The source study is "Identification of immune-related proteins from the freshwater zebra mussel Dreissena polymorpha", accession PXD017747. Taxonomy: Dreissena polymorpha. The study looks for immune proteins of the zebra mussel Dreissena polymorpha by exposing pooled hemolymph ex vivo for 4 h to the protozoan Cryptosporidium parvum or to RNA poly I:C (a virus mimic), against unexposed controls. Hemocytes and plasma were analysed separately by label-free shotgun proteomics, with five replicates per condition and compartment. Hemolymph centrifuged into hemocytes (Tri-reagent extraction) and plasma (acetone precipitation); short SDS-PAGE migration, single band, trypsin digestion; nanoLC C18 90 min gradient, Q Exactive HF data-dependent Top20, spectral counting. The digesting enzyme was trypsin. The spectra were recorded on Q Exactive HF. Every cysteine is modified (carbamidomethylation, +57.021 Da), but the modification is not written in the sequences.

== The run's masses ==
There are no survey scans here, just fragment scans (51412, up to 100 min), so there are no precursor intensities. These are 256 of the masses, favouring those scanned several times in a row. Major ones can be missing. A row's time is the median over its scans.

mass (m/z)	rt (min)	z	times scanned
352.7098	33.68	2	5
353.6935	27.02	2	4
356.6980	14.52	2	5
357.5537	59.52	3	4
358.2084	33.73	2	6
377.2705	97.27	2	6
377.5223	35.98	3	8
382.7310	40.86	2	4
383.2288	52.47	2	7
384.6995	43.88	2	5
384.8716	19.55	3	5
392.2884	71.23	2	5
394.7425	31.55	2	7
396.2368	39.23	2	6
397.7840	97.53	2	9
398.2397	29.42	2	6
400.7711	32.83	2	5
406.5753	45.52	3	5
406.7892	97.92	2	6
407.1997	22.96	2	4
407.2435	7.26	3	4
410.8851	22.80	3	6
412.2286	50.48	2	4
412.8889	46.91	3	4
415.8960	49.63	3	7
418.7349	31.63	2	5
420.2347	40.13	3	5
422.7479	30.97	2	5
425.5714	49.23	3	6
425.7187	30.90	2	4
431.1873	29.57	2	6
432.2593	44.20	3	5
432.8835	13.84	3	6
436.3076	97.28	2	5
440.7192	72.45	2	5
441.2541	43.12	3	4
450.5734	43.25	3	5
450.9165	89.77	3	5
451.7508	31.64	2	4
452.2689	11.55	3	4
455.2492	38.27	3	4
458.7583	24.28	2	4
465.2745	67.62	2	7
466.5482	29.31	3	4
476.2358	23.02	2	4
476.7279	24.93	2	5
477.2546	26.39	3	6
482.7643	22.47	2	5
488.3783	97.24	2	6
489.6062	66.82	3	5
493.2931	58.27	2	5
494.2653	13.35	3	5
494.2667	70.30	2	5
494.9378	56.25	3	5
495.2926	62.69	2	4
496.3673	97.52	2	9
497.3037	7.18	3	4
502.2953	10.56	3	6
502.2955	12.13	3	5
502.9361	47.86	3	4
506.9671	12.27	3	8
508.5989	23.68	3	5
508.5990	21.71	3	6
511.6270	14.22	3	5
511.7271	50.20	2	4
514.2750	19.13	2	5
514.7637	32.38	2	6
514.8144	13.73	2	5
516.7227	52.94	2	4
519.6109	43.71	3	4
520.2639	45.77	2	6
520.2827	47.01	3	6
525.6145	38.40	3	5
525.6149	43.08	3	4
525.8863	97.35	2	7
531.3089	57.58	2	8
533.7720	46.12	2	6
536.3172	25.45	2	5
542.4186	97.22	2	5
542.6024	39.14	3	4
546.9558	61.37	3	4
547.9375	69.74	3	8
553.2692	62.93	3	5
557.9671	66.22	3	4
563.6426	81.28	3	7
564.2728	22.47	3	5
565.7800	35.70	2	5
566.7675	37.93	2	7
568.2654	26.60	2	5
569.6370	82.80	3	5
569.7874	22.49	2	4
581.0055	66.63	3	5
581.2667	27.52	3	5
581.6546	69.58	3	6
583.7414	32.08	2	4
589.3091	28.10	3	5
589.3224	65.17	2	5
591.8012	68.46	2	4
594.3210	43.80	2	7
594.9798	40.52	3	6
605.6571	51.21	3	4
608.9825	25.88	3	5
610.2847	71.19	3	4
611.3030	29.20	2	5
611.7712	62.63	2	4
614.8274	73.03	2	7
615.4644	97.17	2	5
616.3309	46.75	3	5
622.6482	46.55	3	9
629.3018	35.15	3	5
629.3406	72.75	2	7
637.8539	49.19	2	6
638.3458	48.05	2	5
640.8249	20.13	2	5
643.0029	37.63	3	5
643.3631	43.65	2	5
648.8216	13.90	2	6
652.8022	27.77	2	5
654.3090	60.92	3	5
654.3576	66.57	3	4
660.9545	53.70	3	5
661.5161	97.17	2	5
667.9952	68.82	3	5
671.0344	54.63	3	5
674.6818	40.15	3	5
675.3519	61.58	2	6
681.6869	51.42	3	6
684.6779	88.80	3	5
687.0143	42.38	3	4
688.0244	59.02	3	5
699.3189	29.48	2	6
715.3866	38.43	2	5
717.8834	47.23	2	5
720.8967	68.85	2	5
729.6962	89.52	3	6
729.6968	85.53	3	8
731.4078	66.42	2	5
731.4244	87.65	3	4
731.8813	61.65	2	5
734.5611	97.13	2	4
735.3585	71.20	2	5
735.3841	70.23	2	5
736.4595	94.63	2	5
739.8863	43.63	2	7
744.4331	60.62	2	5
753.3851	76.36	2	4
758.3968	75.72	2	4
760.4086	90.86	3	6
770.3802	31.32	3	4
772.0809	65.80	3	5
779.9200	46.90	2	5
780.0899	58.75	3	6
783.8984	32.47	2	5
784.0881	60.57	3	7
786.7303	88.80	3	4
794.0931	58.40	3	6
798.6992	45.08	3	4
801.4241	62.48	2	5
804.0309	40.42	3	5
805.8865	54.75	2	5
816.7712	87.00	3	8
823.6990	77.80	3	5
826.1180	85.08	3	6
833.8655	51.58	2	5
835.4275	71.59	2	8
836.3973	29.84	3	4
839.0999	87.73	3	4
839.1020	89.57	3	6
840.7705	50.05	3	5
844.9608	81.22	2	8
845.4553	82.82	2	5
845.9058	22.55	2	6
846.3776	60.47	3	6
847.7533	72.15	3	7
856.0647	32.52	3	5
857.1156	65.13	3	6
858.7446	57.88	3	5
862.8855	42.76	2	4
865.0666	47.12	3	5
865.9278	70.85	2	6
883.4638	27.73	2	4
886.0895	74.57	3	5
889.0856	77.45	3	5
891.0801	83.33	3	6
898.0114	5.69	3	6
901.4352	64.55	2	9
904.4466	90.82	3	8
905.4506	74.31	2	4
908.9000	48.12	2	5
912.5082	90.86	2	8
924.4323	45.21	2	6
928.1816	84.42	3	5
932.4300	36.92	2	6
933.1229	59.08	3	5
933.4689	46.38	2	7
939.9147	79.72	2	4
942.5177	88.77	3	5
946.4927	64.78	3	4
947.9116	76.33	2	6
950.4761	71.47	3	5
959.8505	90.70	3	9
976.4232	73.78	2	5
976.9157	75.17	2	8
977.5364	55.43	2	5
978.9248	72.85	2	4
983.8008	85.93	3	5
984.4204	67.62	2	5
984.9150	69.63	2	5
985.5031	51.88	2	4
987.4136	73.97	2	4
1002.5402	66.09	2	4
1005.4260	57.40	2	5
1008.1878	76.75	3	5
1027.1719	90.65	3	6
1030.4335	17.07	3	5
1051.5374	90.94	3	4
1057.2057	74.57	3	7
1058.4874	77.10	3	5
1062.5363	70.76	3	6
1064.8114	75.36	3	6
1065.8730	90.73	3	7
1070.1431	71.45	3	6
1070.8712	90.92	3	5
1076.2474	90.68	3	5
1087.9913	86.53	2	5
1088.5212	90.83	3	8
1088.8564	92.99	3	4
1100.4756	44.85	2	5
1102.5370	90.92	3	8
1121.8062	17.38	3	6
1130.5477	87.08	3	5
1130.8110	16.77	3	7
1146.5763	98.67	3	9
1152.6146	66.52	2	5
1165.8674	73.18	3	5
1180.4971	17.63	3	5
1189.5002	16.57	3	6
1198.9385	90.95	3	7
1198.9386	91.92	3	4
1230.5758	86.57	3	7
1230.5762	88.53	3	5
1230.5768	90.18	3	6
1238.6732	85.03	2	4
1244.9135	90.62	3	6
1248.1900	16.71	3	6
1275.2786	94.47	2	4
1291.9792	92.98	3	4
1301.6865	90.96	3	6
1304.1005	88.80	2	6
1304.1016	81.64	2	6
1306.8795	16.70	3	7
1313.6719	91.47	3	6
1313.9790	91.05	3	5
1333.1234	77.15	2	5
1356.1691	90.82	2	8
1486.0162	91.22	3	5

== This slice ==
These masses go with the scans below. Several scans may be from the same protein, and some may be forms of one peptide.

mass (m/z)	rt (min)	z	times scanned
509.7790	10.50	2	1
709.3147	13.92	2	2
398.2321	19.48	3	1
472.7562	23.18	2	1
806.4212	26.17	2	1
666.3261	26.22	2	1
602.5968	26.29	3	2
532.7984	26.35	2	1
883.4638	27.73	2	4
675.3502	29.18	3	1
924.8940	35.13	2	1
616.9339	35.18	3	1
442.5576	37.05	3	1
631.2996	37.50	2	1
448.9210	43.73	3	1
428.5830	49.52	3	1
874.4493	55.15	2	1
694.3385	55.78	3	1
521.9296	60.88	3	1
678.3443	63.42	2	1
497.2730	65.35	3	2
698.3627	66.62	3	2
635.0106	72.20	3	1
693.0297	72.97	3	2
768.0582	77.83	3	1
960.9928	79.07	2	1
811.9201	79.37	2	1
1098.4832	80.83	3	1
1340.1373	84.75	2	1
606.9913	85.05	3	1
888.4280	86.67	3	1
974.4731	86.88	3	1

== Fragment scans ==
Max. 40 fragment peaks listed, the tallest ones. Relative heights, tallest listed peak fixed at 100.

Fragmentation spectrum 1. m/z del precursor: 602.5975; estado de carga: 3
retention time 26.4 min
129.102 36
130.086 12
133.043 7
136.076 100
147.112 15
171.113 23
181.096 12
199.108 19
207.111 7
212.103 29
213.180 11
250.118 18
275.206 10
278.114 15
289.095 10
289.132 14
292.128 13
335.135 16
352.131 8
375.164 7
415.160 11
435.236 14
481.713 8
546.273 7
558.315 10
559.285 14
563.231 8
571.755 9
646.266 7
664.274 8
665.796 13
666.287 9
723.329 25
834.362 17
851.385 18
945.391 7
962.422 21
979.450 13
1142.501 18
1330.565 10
Peaks accounted for: 147.11 = y1 +K, 275.21 = y2 +K, 435.24 = y3 +C, 723.33 = y5 +CQ, 851.39 = y6 +Q, 979.45 = y7 +Q, 1142.50 = y8 +Y, 571.76 = y8^2, 1330.57 = y10 +GM, 199.11 = b2 +TP, 664.27 = b6, 129.10 = y1-H2O, 130.09 = y1-NH3, 546.27 = y4-NH3, 834.36 = y6-NH3, 962.42 = y7-NH3, 481.71 = y7-NH3^2, 181.10 = b2-H2O, 646.27 = b6-H2O, 171.11 = a2, 212.10 = int. PN, 250.12 = int. NY-CO, 278.11 = int. NY, 289.10 = int. QC, 289.13 = int. CK, 292.13 = int. YQ, 335.14 = int. NYG, 352.13 = int. YGM, 375.16 = int. PNY, 133.04 = immonium C(cam), 136.08 = immonium Y
Proposed peptides:
#1 TPNYGMYQQCQCKK (confidence 99%)
Source protein: Cellulase (DPMN_050895, A0A9D4HNF6)

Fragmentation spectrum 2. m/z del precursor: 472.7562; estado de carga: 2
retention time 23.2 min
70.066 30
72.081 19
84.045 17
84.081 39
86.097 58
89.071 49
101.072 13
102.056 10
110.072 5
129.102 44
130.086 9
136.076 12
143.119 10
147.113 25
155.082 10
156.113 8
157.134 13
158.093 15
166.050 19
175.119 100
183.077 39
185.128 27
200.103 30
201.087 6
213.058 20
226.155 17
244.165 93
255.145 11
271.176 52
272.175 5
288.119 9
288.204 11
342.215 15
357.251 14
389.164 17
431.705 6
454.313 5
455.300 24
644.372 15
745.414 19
Peaks accounted for: 147.11 = y1 +K, 244.17 = y2 +P, 357.25 = y3 +L, 644.37 = y6 +SAE, 745.41 = y7 +T, 200.10 = b2 +AQ, 129.10 = y1-H2O, 130.09 = y1-NH3, 226.16 = y2-H2O, 183.08 = b2-NH3, 288.12 = int. SAE, 70.07 = immonium P, 84.05 = immonium E-H2O, 84.08 = immonium K-NH3, 86.10 = immonium L/I, 101.07 = immonium Q, 102.06 = immonium E
Proposed peptides:
#1 AQTSAELPK (confidence 99%)
Source protein: Uncharacterized protein (DPMN_093801, A0A9D4L6F1)

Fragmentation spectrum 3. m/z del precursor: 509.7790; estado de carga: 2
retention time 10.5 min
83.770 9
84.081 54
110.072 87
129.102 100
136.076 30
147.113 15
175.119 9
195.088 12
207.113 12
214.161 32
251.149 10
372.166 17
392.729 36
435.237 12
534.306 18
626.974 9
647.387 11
Peaks accounted for: 147.11 = y1 +K, 435.24 = y3 +CK, 534.31 = y4 +V, 647.39 = y5 +I, 392.73 = y6^2 +H, 372.17 = b3 +YAH, 129.10 = y1-H2O, 207.11 = a2, 251.15 = int. HI, 84.08 = immonium K-NH3, 110.07 = immonium H, 136.08 = immonium Y
Proposed peptides:
#1 YAHIVCKK (confidence 99%)
Source protein: Small ribosomal subunit protein uS13 (DPMN_152535, A0A9D4FJ26)

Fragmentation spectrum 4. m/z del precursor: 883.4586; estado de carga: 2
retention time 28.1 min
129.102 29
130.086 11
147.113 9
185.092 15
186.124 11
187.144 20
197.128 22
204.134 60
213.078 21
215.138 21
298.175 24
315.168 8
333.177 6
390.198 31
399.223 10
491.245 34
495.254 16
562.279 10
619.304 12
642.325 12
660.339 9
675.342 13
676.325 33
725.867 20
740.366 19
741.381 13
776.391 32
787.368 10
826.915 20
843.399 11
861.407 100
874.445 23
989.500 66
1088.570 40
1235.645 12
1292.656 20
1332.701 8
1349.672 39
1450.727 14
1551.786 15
Peaks accounted for: 147.11 = y1 +K, 204.13 = y2 +G, 333.18 = y3 +E, 390.20 = y4 +G, 491.25 = y5 +T, 562.28 = y6 +A, 619.30 = y7 +G, 676.33 = y8 +G, 861.41 = y10 +GQ, 989.50 = y11 +K, 495.25 = y11^2, 1088.57 = y12 +V, 1235.65 = y13 +F, 1292.66 = y14 +G, 1349.67 = y15 +G, 675.34 = y15^2, 1450.73 = y16 +T, 725.87 = y16^2, 1551.79 = y17 +T, 776.39 = y17^2, 826.92 = y18^2 +T, 215.14 = b2 +LT, 129.10 = y1-H2O, 130.09 = y1-NH3, 186.12 = y2-H2O, 315.17 = y3-H2O, 843.40 = y10-H2O, 197.13 = b2-H2O, 298.18 = b3-H2O, 399.22 = b4-H2O, 660.34 = b7-H2O, 187.14 = a2, 874.45 = precursor-H2O^2
Proposed peptides:
#1 LTTTGGFVKGQGGATGEGK (confidence 99%)
Source protein: Cellulase (DPMN_050895, A0A9D4HNF6)

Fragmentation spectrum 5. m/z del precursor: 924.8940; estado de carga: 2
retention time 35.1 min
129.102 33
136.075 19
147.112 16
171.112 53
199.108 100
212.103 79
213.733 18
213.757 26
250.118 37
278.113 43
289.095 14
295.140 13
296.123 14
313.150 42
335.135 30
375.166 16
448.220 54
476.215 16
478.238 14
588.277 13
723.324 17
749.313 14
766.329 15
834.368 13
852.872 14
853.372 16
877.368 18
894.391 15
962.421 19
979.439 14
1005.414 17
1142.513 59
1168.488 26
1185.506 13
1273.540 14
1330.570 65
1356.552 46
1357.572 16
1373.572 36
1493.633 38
Relative to scan 1, this peptide measures about 43.00 Da heavier. Shared peaks include scan 1's b2 and y1. Moved by the same mass: scan 1's y3 to 478.24, y5 to 766.33, y6 to 894.39, y8 to 1185.51, y10 to 1373.57.
Peaks accounted for: 147.11 = y1 +K, 478.24 = y3 +CK[+43.0058], 766.33 = y5 +CQ, 894.39 = y6 +Q, 1185.51 = y8 +YQ, 1373.57 = y10 +GM, 199.11 = b2 +TP, 313.15 = b3 +N, 476.22 = b4 +Y, 129.10 = y1-H2O, 749.31 = y5-NH3, 877.37 = y6-NH3, 1005.41 = y7-NH3, 1168.49 = y8-NH3, 1356.55 = y10-NH3, 295.14 = b3-H2O, 296.12 = b3-NH3, 171.11 = a2, 448.22 = a4, 212.10 = int. PN, 250.12 = int. NY-CO, 278.11 = int. NY, 289.10 = int. QC, 335.14 = int. NYG, 375.17 = int. PNY, 136.08 = immonium Y
Proposed peptides:
#1 TPNYGMYQQCQCK[+43.0058]K (confidence 90%)
Source protein: Cellulase (DPMN_050895, A0A9D4HNF6)

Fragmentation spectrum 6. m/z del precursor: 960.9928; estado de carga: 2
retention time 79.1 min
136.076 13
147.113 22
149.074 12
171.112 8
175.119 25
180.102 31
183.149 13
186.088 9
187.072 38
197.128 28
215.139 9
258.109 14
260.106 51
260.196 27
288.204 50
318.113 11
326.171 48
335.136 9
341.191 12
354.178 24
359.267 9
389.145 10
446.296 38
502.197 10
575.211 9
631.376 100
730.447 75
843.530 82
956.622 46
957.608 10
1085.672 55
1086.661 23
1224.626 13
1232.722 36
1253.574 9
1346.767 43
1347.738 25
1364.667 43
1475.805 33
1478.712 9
Peaks accounted for: 147.11 = y1 +K, 260.20 = y2 +L, 359.27 = y3 +V, 446.30 = y4 +S, 631.38 = y6 +GQ, 730.45 = y7 +V, 843.53 = y8 +I, 956.62 = y9 +I, 1085.67 = y10 +E, 1232.72 = y11 +F, 1346.77 = y12 +N, 1475.81 = y13 +E, 187.07 = b2 +GE, 318.11 = b3 +M, 575.21 = b5 +QE, 186.09 = int. GQ, 258.11 = int. QE, 260.11 = int. MQ
Proposed peptides:
#1 GEMQENFEIIVGQSVLK (confidence 99%)
Source protein: Elongation factor EFG domain-containing protein (DPMN_107684, A0A9D4QL98)

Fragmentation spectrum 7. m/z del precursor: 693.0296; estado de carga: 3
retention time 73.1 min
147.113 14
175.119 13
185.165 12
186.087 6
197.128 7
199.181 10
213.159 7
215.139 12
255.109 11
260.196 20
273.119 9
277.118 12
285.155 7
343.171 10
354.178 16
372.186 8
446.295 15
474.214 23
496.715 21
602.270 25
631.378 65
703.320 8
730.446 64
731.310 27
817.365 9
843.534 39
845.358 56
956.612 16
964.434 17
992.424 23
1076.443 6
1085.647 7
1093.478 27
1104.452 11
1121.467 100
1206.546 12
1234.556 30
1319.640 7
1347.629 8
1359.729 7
Against scan 6, the neutral mass is about 156.10 Da heavier. Recurring here: scan 6's y1, y2, y4, y6, y7, y8 and y9. Shifted by that mass: that scan's b2 to 343.17 (b3 here), b3 to 474.21 (b4 here), b5 to 731.31 (b6 here).
Peaks accounted for: 147.11 = y1 +K, 260.20 = y2 +L, 446.30 = y4 +SV, 631.38 = y6 +GQ, 730.45 = y7 +V, 843.53 = y8 +I, 956.61 = y9 +I, 1085.65 = y10 +E, 343.17 = b3 +RGE, 474.21 = b4 +M, 602.27 = b5 +Q, 731.31 = b6 +E, 845.36 = b7 +N, 992.42 = b8 +F, 496.72 = b8^2, 1121.47 = b9 +E, 1234.56 = b10 +I, 1347.63 = b11 +I, 215.14 = y4-NH3^2, 1104.45 = b9-NH3, 703.32 = a6, 817.37 = a7, 964.43 = a8, 1093.48 = a9, 1319.64 = a11, 185.17 = int. IV-CO, 186.09 = int. GQ, 213.16 = int. IV, 255.11 = int. GQS-H2O, 273.12 = int. GQS, 277.12 = int. FE, 285.16 = int. VGQ, 372.19 = int. VGQS
Proposed peptides:
#1 RGEMQENFEIIVGQSVLK (confidence 99%)
Source protein: Elongation factor EFG domain-containing protein (DPMN_107684, A0A9D4QL98)

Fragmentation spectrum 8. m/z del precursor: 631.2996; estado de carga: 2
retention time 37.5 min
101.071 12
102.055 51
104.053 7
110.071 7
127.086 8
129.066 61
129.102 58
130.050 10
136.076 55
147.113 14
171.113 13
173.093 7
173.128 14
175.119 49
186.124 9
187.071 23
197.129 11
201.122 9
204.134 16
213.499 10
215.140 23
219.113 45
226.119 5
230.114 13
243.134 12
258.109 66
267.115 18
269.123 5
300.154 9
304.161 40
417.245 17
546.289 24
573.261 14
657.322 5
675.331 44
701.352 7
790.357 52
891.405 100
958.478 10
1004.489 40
Peaks accounted for: 175.12 = y1 +R, 304.16 = y2 +E, 417.25 = y3 +I, 546.29 = y4 +E, 675.33 = y5 +E, 790.36 = y6 +D, 891.41 = y7 +T, 1004.49 = y8 +L, 129.07 = b2 +AG, 258.11 = b3 +E, 657.32 = y5-H2O, 101.07 = a2, 230.11 = a3, 187.07 = int. GE, 197.13 = int. LT-H2O, 215.14 = int. LT, 243.13 = int. EL, 300.15 = int. GEL, 102.06 = immonium E
Proposed peptides:
#1 AGELTDEEIER (confidence 99%)
Source protein: Small ribosomal subunit protein uS13 (DPMN_152535, A0A9D4FJ26)

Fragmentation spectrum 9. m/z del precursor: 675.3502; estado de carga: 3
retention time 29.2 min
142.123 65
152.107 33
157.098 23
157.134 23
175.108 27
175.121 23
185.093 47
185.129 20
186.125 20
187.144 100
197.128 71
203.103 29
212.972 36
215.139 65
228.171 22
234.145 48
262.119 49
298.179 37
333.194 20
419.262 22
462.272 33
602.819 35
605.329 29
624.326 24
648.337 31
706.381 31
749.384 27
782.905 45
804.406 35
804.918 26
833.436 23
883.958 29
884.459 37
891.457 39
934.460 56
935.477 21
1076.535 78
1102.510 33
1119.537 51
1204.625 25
Peaks accounted for: 234.15 = y2 +SK, 462.27 = y4 +GK[+43.0058], 648.34 = y6 +GE, 749.38 = y7 +T, 934.46 = y10 +GGA, 1119.54 = y12 +GQ, 624.33 = y13^2 +K, 804.41 = y17^2, 215.14 = b2 +LT, 1204.63 = b13, 602.82 = b13^2, 1102.51 = y12-NH3, 197.13 = b2-H2O, 298.18 = b3-H2O, 187.14 = a2, 175.11 = int. TT-CO, 185.09 = int. TT-H2O, 186.13 = int. KG, 203.10 = int. TT, 228.17 = int. VK, 262.12 = int. GGF
Proposed peptides:
#1 LTTTGGFVKGQGGATGEGK[+43.0058]SK (confidence 40%)
#2 [+43.0058]-LTTTGGFVKGQGGATGEGKSK (confidence 10%)
#3 LTTTGGFVK[+43.0058]GQGGATGEGKSK (confidence 5%)
Too few site-determining ions to place the modification firmly.
Source protein: Cellulase (DPMN_050895, A0A9D4HNF6), if the peptide is right

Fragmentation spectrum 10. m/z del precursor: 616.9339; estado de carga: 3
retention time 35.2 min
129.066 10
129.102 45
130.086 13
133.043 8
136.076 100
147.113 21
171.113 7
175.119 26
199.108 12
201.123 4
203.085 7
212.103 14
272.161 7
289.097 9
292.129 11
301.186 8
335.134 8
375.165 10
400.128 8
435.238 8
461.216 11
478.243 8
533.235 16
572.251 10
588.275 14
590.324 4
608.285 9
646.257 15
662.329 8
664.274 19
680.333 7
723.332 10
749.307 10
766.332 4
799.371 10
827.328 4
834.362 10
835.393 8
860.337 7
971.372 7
Same neutral mass as scan 5, at another charge and at about the same time. Shared peaks include that scan's b2, y1, y3 and y5.
Peaks accounted for: 147.11 = y1 +K, 478.24 = y3 +CK[+43.0058], 766.33 = y5 +CQ, 199.11 = b2 +TP, 533.24 = b5 +NYG, 664.27 = b6 +M, 129.10 = y1-H2O, 130.09 = y1-NH3, 301.19 = y2-NH3, 461.22 = y3-NH3, 749.31 = y5-NH3, 171.11 = a2, 212.10 = int. PN, 289.10 = int. QC, 292.13 = int. YQ, 335.13 = int. NYG, 375.17 = int. PNY, 133.04 = immonium C(cam), 136.08 = immonium Y
Proposed peptides:
#1 TPNYGMYQQCQCK[+43.0058]K (confidence 90%)
Source protein: Cellulase (DPMN_050895, A0A9D4HNF6)

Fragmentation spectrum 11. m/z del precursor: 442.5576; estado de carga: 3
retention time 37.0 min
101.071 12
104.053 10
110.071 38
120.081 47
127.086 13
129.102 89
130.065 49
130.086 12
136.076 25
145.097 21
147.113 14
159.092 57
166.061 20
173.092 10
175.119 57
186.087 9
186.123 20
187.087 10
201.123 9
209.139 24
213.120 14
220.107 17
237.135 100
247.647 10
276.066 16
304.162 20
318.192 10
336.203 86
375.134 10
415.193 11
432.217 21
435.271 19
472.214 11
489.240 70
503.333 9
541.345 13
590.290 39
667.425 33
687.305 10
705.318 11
Peaks accounted for: 175.12 = y1 +R, 304.16 = y2 +E, 432.22 = y3 +Q, 489.24 = y4 +G, 590.29 = y5 +T, 705.32 = y6 +D, 237.14 = b2 +VH, 336.20 = b3 +V, 435.27 = b4 +V, 415.19 = y3-NH3, 472.21 = y4-NH3, 687.31 = y6-H2O, 318.19 = b3-H2O, 209.14 = a2, 186.09 = int. GQ, 101.07 = immonium Q, 110.07 = immonium H, 159.09 = immonium W
Proposed peptides:
#1 VHVVWDTGQER (confidence 99%)
Source protein: RING-type E3 ubiquitin transferase (DPMN_004161, A0A9D4MPV5)

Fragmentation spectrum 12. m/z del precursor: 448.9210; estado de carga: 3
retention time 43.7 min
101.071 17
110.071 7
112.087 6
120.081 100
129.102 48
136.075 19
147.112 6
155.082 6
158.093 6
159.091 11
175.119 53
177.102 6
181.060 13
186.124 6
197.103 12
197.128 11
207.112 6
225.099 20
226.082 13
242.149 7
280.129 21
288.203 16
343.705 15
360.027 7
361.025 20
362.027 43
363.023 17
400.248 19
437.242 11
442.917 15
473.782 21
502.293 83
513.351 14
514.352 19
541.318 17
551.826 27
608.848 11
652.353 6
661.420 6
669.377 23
Peaks accounted for: 175.12 = y1 +R, 343.71 = y5^2, 400.25 = y6^2 +I, 473.78 = y7^2 +F, 502.29 = y8^2 +G, 551.83 = y9^2 +V, 608.85 = y10^2 +N, 158.09 = y1-NH3, 541.32 = y4-NH3, 669.38 = y5-NH3, 225.10 = b2-H2O, 226.08 = b2-NH3, 101.07 = a1, 442.92 = precursor-H2O^3, 242.15 = int. IQ, 112.09 = immonium R-NH3, 120.08 = immonium F
Proposed peptides:
#1 QNVGFIQLNRR (confidence 99%)
Source protein: Enoyl-CoA hydratase, mitochondrial (DPMN_190724, A0A9D4B6D9)

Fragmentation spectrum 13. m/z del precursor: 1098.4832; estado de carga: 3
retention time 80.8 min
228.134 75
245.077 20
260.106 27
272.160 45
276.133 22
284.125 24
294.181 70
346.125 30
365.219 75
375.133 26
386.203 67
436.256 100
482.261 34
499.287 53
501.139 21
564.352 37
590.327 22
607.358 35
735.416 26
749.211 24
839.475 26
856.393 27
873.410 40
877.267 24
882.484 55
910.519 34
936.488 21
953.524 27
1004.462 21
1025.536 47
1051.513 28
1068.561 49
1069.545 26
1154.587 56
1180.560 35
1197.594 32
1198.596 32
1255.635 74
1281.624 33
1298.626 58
Peaks accounted for: no ion series assigned
Proposed peptides: unassigned

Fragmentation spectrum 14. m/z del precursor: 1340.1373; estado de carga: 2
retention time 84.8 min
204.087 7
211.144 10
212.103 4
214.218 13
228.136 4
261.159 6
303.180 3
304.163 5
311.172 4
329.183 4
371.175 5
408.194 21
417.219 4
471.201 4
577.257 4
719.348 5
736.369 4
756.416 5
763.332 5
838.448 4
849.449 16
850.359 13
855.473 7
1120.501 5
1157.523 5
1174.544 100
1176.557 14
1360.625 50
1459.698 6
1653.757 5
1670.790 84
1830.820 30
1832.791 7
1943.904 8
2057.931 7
Peaks accounted for: 303.18 = y2 +QR, 417.22 = y3 +N, 577.26 = y4 +C, 763.33 = y5 +W, 850.36 = y6 +S, 1174.54 = y9 +PNL, 1360.63 = y10 +W, 1459.70 = y11 +V, 1670.79 = y13 +PN, 1830.82 = y14 +C, 1943.90 = y15 +L, 2057.93 = y16 +N, 261.16 = b2 +IF, 408.19 = b3 +M[+15.9949], 736.37 = b6 +ITN, 849.45 = b7 +L, 1157.52 = y9-NH3, 1653.76 = y13-NH3, 719.35 = b6-NH3, 212.10 = int. PN, 228.14 = int. NL, 311.17 = int. PNV, 329.18 = int. ITN, 371.18 = int. LCP, 471.20 = int. CPNV
Proposed peptides:
#1 IFM[+15.9949]ITNLCPNVWPNLSWCNQR (confidence 99%)
Source protein: Cellulase (DPMN_050895, A0A9D4HNF6)

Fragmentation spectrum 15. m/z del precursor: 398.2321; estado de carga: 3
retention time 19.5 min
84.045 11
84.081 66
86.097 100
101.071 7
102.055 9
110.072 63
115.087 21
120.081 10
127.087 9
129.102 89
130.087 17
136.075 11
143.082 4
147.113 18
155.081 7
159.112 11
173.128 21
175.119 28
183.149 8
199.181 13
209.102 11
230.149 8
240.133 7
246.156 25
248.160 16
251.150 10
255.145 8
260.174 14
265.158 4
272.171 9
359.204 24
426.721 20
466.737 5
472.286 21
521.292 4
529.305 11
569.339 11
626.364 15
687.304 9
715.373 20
Peaks accounted for: 175.12 = y1 +R, 272.17 = y2 +P, 359.20 = y3 +S, 472.29 = y4 +I, 569.34 = y5 +P, 626.36 = y6 +G, 230.15 = b2 +KT, 255.15 = y2-NH3, 84.08 = immonium K-NH3, 86.10 = immonium L/I, 110.07 = immonium H
Proposed peptides:
#1 KTHSIGPISPR (confidence 99%)
Source protein: Bleomycin hydrolase (DPMN_015176, A0A9D4ND52)

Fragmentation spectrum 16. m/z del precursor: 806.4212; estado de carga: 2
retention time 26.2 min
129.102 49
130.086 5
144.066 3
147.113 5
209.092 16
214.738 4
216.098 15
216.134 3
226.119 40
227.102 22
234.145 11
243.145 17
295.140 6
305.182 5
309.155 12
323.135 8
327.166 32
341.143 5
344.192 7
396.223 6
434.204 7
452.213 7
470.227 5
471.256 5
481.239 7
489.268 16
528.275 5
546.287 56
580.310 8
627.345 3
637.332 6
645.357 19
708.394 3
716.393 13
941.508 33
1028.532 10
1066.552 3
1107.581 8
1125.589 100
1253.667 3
Peaks accounted for: 147.11 = y1 +K, 234.15 = y2 +S, 305.18 = y3 +A, 489.27 = y5 +PS, 546.29 = y6 +G, 645.36 = y7 +V, 716.39 = y8 +A, 941.51 = y10 +PQ, 471.26 = y10^2, 1028.53 = y11 +S, 1125.59 = y12 +P, 627.35 = y13^2 +K, 144.07 = b1 +[+42.0106]-T, 1066.55 = b10, 129.10 = y1-H2O, 130.09 = y1-NH3, 216.13 = y2-H2O, 528.28 = y6-H2O, 1107.58 = y12-H2O, 227.10 = b2-H2O, 341.14 = b3-H2O, 470.23 = b4-NH3, 216.10 = int. TN, 226.12 = int. PQ, 243.15 = int. NK, 344.19 = int. TNK, 396.22 = int. PQAV, 481.24 = int. PSPQA, 580.31 = int. PSPQAV
Proposed peptides:
#1 [+42.0106]-TTNKPSPQAVGPSASK (confidence 99%)
Source protein: Uncharacterized protein (DPMN_093801, A0A9D4L6F1)

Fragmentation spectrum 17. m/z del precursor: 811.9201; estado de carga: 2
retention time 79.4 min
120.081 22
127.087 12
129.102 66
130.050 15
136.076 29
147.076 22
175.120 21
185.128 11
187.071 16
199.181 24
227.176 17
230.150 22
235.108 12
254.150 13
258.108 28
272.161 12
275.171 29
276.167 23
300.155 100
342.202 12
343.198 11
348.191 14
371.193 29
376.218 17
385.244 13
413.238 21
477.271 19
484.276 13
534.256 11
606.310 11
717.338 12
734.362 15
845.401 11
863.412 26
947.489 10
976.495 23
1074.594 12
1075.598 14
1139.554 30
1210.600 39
Peaks accounted for: 147.08 = y1 +Q, 275.17 = y2 +K, 376.22 = y3 +T, 477.27 = y4 +T, 606.31 = y5 +E, 734.36 = y6 +Q, 863.41 = y7 +E, 976.50 = y8 +L, 1139.55 = y9 +Y, 1210.60 = y10 +A, 187.07 = b2 +AD, 300.16 = b3 +L, 413.24 = b4 +I, 484.28 = b5 +A, 130.05 = y1-NH3, 717.34 = y6-NH3, 845.40 = y7-H2O, 272.16 = a3, 385.24 = a4, 185.13 = int. IA, 199.18 = int. LI-CO, 227.18 = int. LI, 230.15 = int. TK, 235.11 = int. AY, 258.11 = int. EQ, 342.20 = int. DLI, 348.19 = int. IAY, 371.19 = int. LEQ, 534.26 = int. YLEQ, 136.08 = immonium Y
Proposed peptides:
#1 ADLIAYLEQETTKQ (confidence 99%)
Source protein: Cytochrome c domain-containing protein (DPMN_149556, A0A9D4FHL8)

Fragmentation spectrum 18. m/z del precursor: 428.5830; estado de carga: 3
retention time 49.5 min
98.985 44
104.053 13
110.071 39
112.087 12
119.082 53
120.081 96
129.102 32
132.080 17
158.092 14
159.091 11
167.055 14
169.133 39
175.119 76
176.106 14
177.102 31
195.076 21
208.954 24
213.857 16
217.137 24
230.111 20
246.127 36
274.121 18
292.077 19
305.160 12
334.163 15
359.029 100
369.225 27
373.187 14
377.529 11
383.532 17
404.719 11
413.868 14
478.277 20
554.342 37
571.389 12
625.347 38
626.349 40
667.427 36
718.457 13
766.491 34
Peaks accounted for: 175.12 = y1 +R, 369.23 = y3 +PP, 554.34 = y5 +GK, 667.43 = y6 +L, 766.49 = y7 +V, 158.09 = y1-NH3, 217.14 = a2, 104.05 = immonium M, 112.09 = immonium R-NH3
Proposed peptides:
#1 IMCIVLGKPPR (confidence 99%)
Source protein: Bleomycin hydrolase (DPMN_015176, A0A9D4ND52)

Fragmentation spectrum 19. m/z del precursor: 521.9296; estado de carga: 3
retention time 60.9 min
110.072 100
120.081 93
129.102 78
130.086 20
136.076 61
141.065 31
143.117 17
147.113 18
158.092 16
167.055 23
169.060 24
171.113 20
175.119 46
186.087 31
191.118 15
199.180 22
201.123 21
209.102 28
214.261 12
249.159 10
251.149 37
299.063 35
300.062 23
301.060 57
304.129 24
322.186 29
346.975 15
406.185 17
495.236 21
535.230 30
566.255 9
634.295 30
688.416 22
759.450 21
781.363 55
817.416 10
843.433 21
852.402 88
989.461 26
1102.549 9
Peaks accounted for: 175.12 = y1 +R, 406.19 = y3 +CA, 535.23 = y4 +E, 634.30 = y5 +V, 781.36 = y6 +F, 852.40 = y7 +A, 989.46 = y8 +H, 495.24 = y8^2, 1102.55 = y9 +L, 186.09 = b2 +AN, 169.06 = b2-NH3, 158.09 = a2, 209.10 = int. HA, 251.15 = int. LH, 322.19 = int. LHA, 110.07 = immonium H, 120.08 = immonium F, 136.08 = immonium Y
Proposed peptides:
#1 ANYLLHAFVECAR (confidence 99%)
Source protein: Bleomycin hydrolase (DPMN_015176, A0A9D4ND52)

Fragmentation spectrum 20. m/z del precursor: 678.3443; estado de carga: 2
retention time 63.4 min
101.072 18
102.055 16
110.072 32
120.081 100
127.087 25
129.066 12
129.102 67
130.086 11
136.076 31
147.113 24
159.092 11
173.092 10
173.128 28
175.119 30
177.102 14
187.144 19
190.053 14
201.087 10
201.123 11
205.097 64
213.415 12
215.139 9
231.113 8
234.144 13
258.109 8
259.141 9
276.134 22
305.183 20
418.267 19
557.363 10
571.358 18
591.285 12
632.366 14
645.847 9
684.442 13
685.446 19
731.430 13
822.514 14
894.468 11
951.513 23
Peaks accounted for: 147.11 = y1 +K, 234.14 = y2 +S, 305.18 = y3 +A, 418.27 = y4 +I, 632.37 = y6 +DV, 731.43 = y7 +V, 951.51 = y9 +GY, 205.10 = b2 +FG, 276.13 = b3 +A, 129.10 = y1-H2O, 130.09 = y1-NH3, 177.10 = a2, 101.07 = int. GA-CO, 129.07 = int. GA, 173.09 = int. AE-CO, 201.09 = int. AE, 258.11 = int. GAE, 102.06 = immonium E, 120.08 = immonium F, 136.08 = immonium Y
Proposed peptides:
#1 FGAEGYVDVIASK (confidence 99%)
Source protein: RING-type E3 ubiquitin transferase (DPMN_004161, A0A9D4MPV5)

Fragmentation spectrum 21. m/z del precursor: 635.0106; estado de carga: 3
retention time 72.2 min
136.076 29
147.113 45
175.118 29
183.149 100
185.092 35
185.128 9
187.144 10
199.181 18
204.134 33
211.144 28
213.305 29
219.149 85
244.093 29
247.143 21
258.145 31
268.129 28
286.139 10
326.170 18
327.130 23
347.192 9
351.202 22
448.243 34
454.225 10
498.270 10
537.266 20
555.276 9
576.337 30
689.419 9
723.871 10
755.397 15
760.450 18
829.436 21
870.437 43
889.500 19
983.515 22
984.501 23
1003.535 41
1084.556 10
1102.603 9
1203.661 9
Peaks accounted for: 147.11 = y1 +K, 347.19 = y3 +AE, 448.24 = y4 +T, 576.34 = y5 +K, 689.42 = y6 +I, 760.45 = y7 +A, 889.50 = y8 +E, 1003.54 = y9 +N, 1102.60 = y10 +V, 1203.66 = y11 +T, 723.87 = y13^2 +DQ, 247.14 = b2 +VF, 258.15 = y2-H2O, 870.44 = b16-NH3^2, 219.15 = a2, 183.15 = int. PI-CO, 185.13 = int. AI, 211.14 = int. PI, 244.09 = int. DQ, 326.17 = int. PID, 454.23 = int. PIDQ, 555.28 = int. PIDQT
Proposed peptides:
#1 VFPIDQTVNEAIKTAEK (confidence 99%)
Source protein: Enoyl-CoA hydratase, mitochondrial (DPMN_190724, A0A9D4B6D9)

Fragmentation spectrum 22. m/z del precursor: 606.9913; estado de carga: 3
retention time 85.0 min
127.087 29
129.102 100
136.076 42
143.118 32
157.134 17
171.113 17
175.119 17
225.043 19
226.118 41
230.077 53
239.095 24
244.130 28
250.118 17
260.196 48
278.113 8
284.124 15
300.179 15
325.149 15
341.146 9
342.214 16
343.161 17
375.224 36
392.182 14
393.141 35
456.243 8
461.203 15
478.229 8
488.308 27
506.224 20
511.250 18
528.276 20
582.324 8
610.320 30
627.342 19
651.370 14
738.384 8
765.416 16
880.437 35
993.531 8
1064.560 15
Peaks accounted for: 260.20 = y2 +KL, 375.22 = y3 +D, 488.31 = y4 +L, 651.37 = y5 +Y, 765.42 = y6 +N, 880.44 = y7 +D, 993.53 = y8 +L, 1064.56 = y9 +A, 171.11 = b2 +GL, 342.21 = b3 +K[+43.0058], 528.28 = b5 +EG, 627.34 = b6 +V, 511.25 = b5-NH3, 610.32 = b6-NH3, 738.38 = b7-NH3, 143.12 = a2, 230.08 = int. DN, 244.13 = int. DK, 250.12 = int. NY-CO, 278.11 = int. NY, 343.16 = int. LDN, 392.18 = int. YLD, 393.14 = int. DNY, 506.22 = int. LDNY, 136.08 = immonium Y
Proposed peptides:
#1 GLK[+43.0058]EGVQALDNYLDKL (confidence 90%)
Source protein: Elongation factor EFG domain-containing protein (DPMN_107684, A0A9D4QL98)

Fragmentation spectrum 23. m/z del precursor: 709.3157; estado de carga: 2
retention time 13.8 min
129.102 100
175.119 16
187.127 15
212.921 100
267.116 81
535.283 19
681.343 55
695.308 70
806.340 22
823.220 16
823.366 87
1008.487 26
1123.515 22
Peaks accounted for: 175.12 = y1 +R, 535.28 = y5, 695.31 = y6 +C, 823.37 = y7 +Q, 1008.49 = y9 +GK, 1123.52 = y10 +N[+0.9840], 806.34 = y7-NH3, 267.12 = a2
Proposed peptides:
#1 MYN[+0.9840]GKQCASTTR (confidence 90%)
Source protein: Cellulase (DPMN_050895, A0A9D4HNF6)

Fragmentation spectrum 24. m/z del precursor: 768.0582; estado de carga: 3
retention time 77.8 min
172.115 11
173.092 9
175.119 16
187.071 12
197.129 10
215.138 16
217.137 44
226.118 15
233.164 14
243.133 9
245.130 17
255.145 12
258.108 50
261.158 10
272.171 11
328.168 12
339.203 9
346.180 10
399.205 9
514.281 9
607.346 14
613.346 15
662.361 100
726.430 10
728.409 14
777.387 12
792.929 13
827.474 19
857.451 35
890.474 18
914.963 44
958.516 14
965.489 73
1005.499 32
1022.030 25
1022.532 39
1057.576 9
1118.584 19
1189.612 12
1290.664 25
Peaks accounted for: 175.12 = y1 +R, 272.17 = y2 +P, 613.35 = y5 +VQN, 726.43 = y6 +I, 827.47 = y7 +T, 958.52 = y8 +M, 1057.58 = y9 +V, 607.35 = y10^2 +R, 728.41 = y12^2 +IE, 792.93 = y13^2 +E, 857.45 = y14^2 +E, 914.96 = y15^2 +D, 965.49 = y16^2 +T, 1022.03 = y17^2 +L, 258.11 = b3 +AGE, 255.15 = y2-NH3, 187.07 = int. GE, 197.13 = int. LT-H2O, 215.14 = int. LT, 243.13 = int. EL, 328.17 = int. MTI-H2O, 346.18 = int. MTI, 1022.53 = y17^2 M+1
Proposed peptides:
#1 AGELTDEEIERVMTIVQNPR via the M+2 peak (confidence 99%)
Source protein: Small ribosomal subunit protein uS13 (DPMN_152535, A0A9D4FJ26)

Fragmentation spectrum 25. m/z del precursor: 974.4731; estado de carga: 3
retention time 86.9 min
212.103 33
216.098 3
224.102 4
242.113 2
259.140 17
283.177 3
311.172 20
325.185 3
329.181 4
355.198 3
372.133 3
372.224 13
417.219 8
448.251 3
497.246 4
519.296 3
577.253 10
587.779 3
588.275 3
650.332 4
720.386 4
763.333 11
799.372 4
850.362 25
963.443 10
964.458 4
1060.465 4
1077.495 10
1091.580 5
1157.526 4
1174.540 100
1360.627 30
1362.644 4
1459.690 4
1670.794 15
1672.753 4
Relative to scan 14, the neutral mass is about 242.14 Da heavier. Recurring here: scan 14's y3, y4, y5, y6, y9, y10, y11 and y13. Shifted by that mass: scan 14's b3 to 650.33 (b5 here), b7 to 1091.58 (b9 here).
Peaks accounted for: 417.22 = y3 +NQR, 577.25 = y4 +C, 763.33 = y5 +W, 850.36 = y6 +S, 963.44 = y7 +L, 1077.50 = y8 +N, 1174.54 = y9 +P, 587.78 = y9^2, 1360.63 = y10 +W, 1459.69 = y11 +V, 1670.79 = y13 +PN, 259.14 = b2 +SK[+43.0058], 372.22 = b3 +I, 519.30 = b4 +F, 650.33 = b5 +M, 1091.58 = b9, 1060.47 = y8-NH3, 1157.53 = y9-NH3, 242.11 = b2-NH3, 355.20 = b3-NH3, 212.10 = int. PN, 216.10 = int. TN, 311.17 = int. PNV, 325.19 = int. PNL, 329.18 = int. ITN, 372.13 = int. CPN
Proposed peptides:
#1 SK[+43.0058]IFMITNLCPNVWPNLSWCNQR (confidence 85%)
Source protein: Cellulase (DPMN_050895, A0A9D4HNF6)

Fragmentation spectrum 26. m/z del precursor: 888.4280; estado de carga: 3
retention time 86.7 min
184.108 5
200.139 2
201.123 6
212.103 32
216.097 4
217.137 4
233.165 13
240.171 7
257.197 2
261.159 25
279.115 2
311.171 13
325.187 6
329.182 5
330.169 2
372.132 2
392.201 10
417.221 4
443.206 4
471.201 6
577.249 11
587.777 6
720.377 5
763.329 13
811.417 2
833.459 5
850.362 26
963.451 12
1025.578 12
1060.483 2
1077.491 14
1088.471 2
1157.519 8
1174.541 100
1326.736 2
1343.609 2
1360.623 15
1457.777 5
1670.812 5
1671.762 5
Relative to scan 14, the neutral mass is about 16.00 Da lighter. The peaks in common include scan 14's b2, y3, y4, y5, y6, y9 and y10. Shifted by that mass: scan 14's b3 to 392.20, b6 to 720.38, b7 to 833.46.
Peaks accounted for: 417.22 = y3 +NQR, 577.25 = y4 +C, 763.33 = y5 +W, 850.36 = y6 +S, 963.45 = y7 +L, 1077.49 = y8 +N, 1174.54 = y9 +P, 587.78 = y9^2, 1360.62 = y10 +W, 261.16 = b2 +IF, 392.20 = b3 +M, 720.38 = b6 +ITN, 833.46 = b7 +L, 1157.52 = y9-NH3, 1343.61 = y10-NH3, 233.17 = a2, 184.11 = int. PN-CO, 201.12 = int. LS, 212.10 = int. PN, 216.10 = int. TN, 279.12 = int. FM, 311.17 = int. PNV, 325.19 = int. PNL, 329.18 = int. ITN, 372.13 = int. CPN, 471.20 = int. CPNV
Proposed peptides:
#1 IFMITNLCPNVWPNLSWCNQR (confidence 99%)
Source protein: Cellulase (DPMN_050895, A0A9D4HNF6)

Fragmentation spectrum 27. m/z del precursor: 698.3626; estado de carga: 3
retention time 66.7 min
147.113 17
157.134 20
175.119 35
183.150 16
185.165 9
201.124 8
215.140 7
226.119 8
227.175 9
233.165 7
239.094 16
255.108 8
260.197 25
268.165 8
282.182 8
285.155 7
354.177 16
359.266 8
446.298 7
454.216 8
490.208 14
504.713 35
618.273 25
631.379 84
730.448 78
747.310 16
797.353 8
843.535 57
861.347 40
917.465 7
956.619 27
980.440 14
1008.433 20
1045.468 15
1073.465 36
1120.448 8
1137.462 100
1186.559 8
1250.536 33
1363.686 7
Compared with scan 7, the neutral mass is about 16.00 Da heavier. Shared peaks include scan 7's y1, y2, y4, y6, y7, y8 and y9. Moved by the same mass: that scan's b4 to 490.21, b5 to 618.27, b6 to 747.31, b7 to 861.35, b8 to 1008.43.
Peaks accounted for: 147.11 = y1 +K, 260.20 = y2 +L, 359.27 = y3 +V, 446.30 = y4 +S, 631.38 = y6 +GQ, 730.45 = y7 +V, 843.54 = y8 +I, 956.62 = y9 +I, 490.21 = b4, 618.27 = b5 +Q, 747.31 = b6 +E, 861.35 = b7 +N, 1008.43 = b8 +F, 504.71 = b8^2, 1137.46 = b9 +E, 1250.54 = b10 +I, 215.14 = y4-NH3^2, 797.35 = b7-CH4SO, 1073.47 = b9-CH4SO, 1120.45 = b9-NH3, 227.18 = int. II, 285.16 = int. VGQ
Proposed peptides:
#1 RGEM[+15.9949]QENFEIIVGQSVLK (confidence 99%)
Source protein: Elongation factor EFG domain-containing protein (DPMN_107684, A0A9D4QL98)

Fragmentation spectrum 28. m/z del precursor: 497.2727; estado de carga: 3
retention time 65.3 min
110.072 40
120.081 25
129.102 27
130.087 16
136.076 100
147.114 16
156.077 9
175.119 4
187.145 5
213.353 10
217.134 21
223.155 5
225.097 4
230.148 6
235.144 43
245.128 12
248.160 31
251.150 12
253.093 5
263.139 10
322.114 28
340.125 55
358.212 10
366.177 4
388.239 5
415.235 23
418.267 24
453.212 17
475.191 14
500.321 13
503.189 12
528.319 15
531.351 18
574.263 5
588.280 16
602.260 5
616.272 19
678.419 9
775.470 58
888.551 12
Peaks accounted for: 147.11 = y1 +K, 248.16 = y2 +T, 418.27 = y4 +GI, 531.35 = y5 +L, 678.42 = y6 +F, 775.47 = y7 +P, 388.24 = y7^2, 888.55 = y8 +L, 263.14 = b2 +VY, 602.26 = b5 +SDH, 129.10 = y1-H2O, 130.09 = y1-NH3, 230.15 = y2-H2O, 245.13 = b2-H2O, 235.14 = a2, 574.26 = a5, 223.16 = int. HL-CO, 225.10 = int. DH-CO, 251.15 = int. HL, 253.09 = int. DH, 322.11 = int. SDH-H2O, 340.13 = int. SDH, 358.21 = int. LPF, 366.18 = int. DHL, 415.24 = int. PFLG, 453.21 = int. SDHL, 503.19 = int. YSDH, 528.32 = int. PFLGI, 110.07 = immonium H, 120.08 = immonium F, 136.08 = immonium Y
Proposed peptides:
#1 VYSDHLPFLGITK (confidence 99%)
Source protein: RING-type E3 ubiquitin transferase (DPMN_004161, A0A9D4MPV5)

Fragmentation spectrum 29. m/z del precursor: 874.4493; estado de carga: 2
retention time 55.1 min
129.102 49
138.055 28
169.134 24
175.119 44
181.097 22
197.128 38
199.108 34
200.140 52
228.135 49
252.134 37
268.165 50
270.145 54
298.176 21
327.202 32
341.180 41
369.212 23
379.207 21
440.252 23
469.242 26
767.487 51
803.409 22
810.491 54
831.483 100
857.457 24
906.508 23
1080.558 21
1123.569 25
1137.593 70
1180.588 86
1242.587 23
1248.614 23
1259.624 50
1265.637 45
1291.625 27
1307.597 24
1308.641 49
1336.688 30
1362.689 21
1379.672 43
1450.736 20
Peaks accounted for: 175.12 = y1 +R, 906.51 = y7, 1123.57 = y9 +GC, 1180.59 = y10 +G, 1308.64 = y11 +Q, 1379.67 = y12 +A, 1450.74 = y13 +A, 197.13 = b2 +VP, 298.18 = b3 +T, 369.21 = b4 +A, 440.25 = b5 +A, 1291.63 = y11-NH3, 169.13 = a2, 252.13 = int. PTA-H2O, 270.15 = int. PTA, 327.20 = int. VLN, 341.18 = int. PTAA, 469.24 = int. PTAAQ
Proposed peptides:
#1 VPTAAQGGCFSVLNK[+43.0058]R (confidence 85%)
Source protein: Elongation factor EFG domain-containing protein (DPMN_107684, A0A9D4QL98)

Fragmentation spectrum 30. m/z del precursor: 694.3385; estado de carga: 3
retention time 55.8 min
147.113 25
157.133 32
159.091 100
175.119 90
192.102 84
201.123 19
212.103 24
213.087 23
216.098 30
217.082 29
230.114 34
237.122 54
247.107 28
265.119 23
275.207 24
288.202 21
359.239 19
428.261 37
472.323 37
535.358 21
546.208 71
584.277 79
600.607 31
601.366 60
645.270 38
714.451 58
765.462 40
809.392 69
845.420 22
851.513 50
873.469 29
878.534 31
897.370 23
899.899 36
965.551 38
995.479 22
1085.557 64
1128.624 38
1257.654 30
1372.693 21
Peaks accounted for: 175.12 = y1 +R, 428.26 = y4 +PGV, 873.47 = y7 +WMK, 1085.56 = y9 +PD, 584.28 = b6, 809.39 = b8 +PQ, 995.48 = b9 +W, 159.09 = immonium W
Proposed peptides:
#1 SGRPADPQWPDWMKPGVR via the M+1 peak (confidence 80%)
Source protein: RING-type E3 ubiquitin transferase (DPMN_004161, A0A9D4MPV5), if the peptide is right

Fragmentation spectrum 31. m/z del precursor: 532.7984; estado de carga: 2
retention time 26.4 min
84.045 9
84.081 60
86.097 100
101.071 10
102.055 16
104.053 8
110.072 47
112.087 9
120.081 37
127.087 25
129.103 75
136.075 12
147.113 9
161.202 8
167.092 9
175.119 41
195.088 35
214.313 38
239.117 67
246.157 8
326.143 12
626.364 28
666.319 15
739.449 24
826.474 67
Peaks accounted for: 175.12 = y1 +R, 626.36 = y6, 739.45 = y7 +I, 826.47 = y8 +S, 239.12 = b2 +TH, 326.14 = b3 +S, 86.10 = immonium L/I, 110.07 = immonium H, 112.09 = immonium R-NH3
Proposed peptides:
#1 THSIGPISPR (confidence 90%)
Source protein: Bleomycin hydrolase (DPMN_015176, A0A9D4ND52)

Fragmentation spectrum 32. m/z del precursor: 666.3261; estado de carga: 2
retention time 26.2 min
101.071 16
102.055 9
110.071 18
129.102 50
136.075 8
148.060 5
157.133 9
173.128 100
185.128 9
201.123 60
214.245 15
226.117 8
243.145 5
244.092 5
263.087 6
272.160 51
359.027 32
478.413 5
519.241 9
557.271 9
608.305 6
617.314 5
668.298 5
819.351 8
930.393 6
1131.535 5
Peaks accounted for: 148.06 = y1 +E, 263.09 = y2 +D, 519.24 = y4 +KQ, 819.35 = y7 +DAN, 1131.54 = y10 +ALQ, 201.12 = b2 +TV, 272.16 = b3 +A, 930.39 = y8-NH3, 557.27 = y10-H2O^2, 173.13 = a2, 157.13 = int. AL-CO, 185.13 = int. AL, 243.15 = int. NK, 244.09 = int. QD, 101.07 = immonium Q, 102.06 = immonium E
Proposed peptides:
#1 TVALQDANKQDE (confidence 99%)
Source protein: Uncharacterized protein (DPMN_079538, A0A9D3YP76)

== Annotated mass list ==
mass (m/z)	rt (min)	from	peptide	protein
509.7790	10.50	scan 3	YAHIVCKK	Small ribosomal subunit protein uS13 (A0A9D4FJ26)
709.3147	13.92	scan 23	MYN[+0.9840]GKQCASTTR	Cellulase (A0A9D4HNF6)
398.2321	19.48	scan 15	KTHSIGPISPR	Bleomycin hydrolase (A0A9D4ND52)
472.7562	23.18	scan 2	AQTSAELPK	Uncharacterized protein (A0A9D4L6F1)
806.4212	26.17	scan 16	[+42.0106]-TTNKPSPQAVGPSASK	Uncharacterized protein (A0A9D4L6F1)
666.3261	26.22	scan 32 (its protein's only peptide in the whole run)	TVALQDANKQDE	Uncharacterized protein (A0A9D3YP76) (rests on one peptide)
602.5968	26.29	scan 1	TPNYGMYQQCQCKK	Cellulase (A0A9D4HNF6)
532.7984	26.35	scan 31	THSIGPISPR	Bleomycin hydrolase (A0A9D4ND52)
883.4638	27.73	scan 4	LTTTGGFVKGQGGATGEGK	Cellulase (A0A9D4HNF6)
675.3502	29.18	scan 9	LTTTGGFVKGQGGATGEGK[+43.0058]SK (only a guess)	Cellulase (A0A9D4HNF6), if the peptide is right
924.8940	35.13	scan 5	TPNYGMYQQCQCK[+43.0058]K	Cellulase (A0A9D4HNF6)
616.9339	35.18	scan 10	TPNYGMYQQCQCK[+43.0058]K	Cellulase (A0A9D4HNF6)
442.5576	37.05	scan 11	VHVVWDTGQER	RING-type E3 ubiquitin transferase (A0A9D4MPV5)
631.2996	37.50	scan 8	AGELTDEEIER	Small ribosomal subunit protein uS13 (A0A9D4FJ26)
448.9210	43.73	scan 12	QNVGFIQLNRR	Enoyl-CoA hydratase, mitochondrial (A0A9D4B6D9)
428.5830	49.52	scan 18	IMCIVLGKPPR	Bleomycin hydrolase (A0A9D4ND52)
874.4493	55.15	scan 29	VPTAAQGGCFSVLNK[+43.0058]R	Elongation factor EFG domain-containing protein (A0A9D4QL98)
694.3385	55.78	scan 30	SGRPADPQWPDWMKPGVR via the M+1 peak (uncertain)	RING-type E3 ubiquitin transferase (A0A9D4MPV5), if the peptide is right
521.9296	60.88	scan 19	ANYLLHAFVECAR	Bleomycin hydrolase (A0A9D4ND52)
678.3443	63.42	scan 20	FGAEGYVDVIASK	RING-type E3 ubiquitin transferase (A0A9D4MPV5)
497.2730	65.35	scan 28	VYSDHLPFLGITK	RING-type E3 ubiquitin transferase (A0A9D4MPV5)
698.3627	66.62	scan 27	RGEM[+15.9949]QENFEIIVGQSVLK	Elongation factor EFG domain-containing protein (A0A9D4QL98)
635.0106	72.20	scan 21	VFPIDQTVNEAIKTAEK	Enoyl-CoA hydratase, mitochondrial (A0A9D4B6D9)
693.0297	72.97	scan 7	RGEMQENFEIIVGQSVLK	Elongation factor EFG domain-containing protein (A0A9D4QL98)
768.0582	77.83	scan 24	AGELTDEEIERVMTIVQNPR via the M+2 peak	Small ribosomal subunit protein uS13 (A0A9D4FJ26)
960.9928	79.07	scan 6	GEMQENFEIIVGQSVLK	Elongation factor EFG domain-containing protein (A0A9D4QL98)
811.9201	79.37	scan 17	ADLIAYLEQETTKQ	Cytochrome c domain-containing protein (A0A9D4FHL8)
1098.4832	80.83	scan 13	unknown	-
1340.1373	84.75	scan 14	IFM[+15.9949]ITNLCPNVWPNLSWCNQR	Cellulase (A0A9D4HNF6)
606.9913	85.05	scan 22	GLK[+43.0058]EGVQALDNYLDKL	Elongation factor EFG domain-containing protein (A0A9D4QL98)
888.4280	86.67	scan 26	IFMITNLCPNVWPNLSWCNQR	Cellulase (A0A9D4HNF6)
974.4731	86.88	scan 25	SK[+43.0058]IFMITNLCPNVWPNLSWCNQR	Cellulase (A0A9D4HNF6)

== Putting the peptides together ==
- Scans 1, 4, 5, 10, 14, 23, 25 and 26: 5 peptides of Cellulase (DPMN_050895, A0A9D4HNF6). These scans cover residues 29-40, 94-135 and 185-198 of its 206 residues. Scan 9 may belong here too.
- Scans 2 and 16: 2 peptides of Uncharacterized protein (DPMN_093801, A0A9D4L6F1). These scans cover residues 2-26 of its 101 residues.
- Scans 3, 8 and 24: 3 peptides of Small ribosomal subunit protein uS13 (DPMN_152535, A0A9D4FJ26). These scans cover residues 40-47 and 56-75 of its 152 residues.
- Scans 6, 7, 22, 27 and 29: 4 peptides of Elongation factor EFG domain-containing protein (DPMN_107684, A0A9D4QL98). These scans cover residues 19-52 and 111-126 of its 126 residues.
- Scans 11, 20 and 28: 3 peptides of RING-type E3 ubiquitin transferase (DPMN_004161, A0A9D4MPV5). These scans cover residues 96-106, 255-267 and 274-286 of its 498 residues. Scan 30 may belong here too.
- Scans 12 and 21: 2 peptides of Enoyl-CoA hydratase, mitochondrial (DPMN_190724, A0A9D4B6D9). These scans cover residues 17-27 and 184-200 of its 262 residues.
- Scans 15, 18, 19 and 31: 4 peptides of Bleomycin hydrolase (DPMN_015176, A0A9D4ND52). These scans cover residues 111-123, 219-229 and 252-262 of its 467 residues.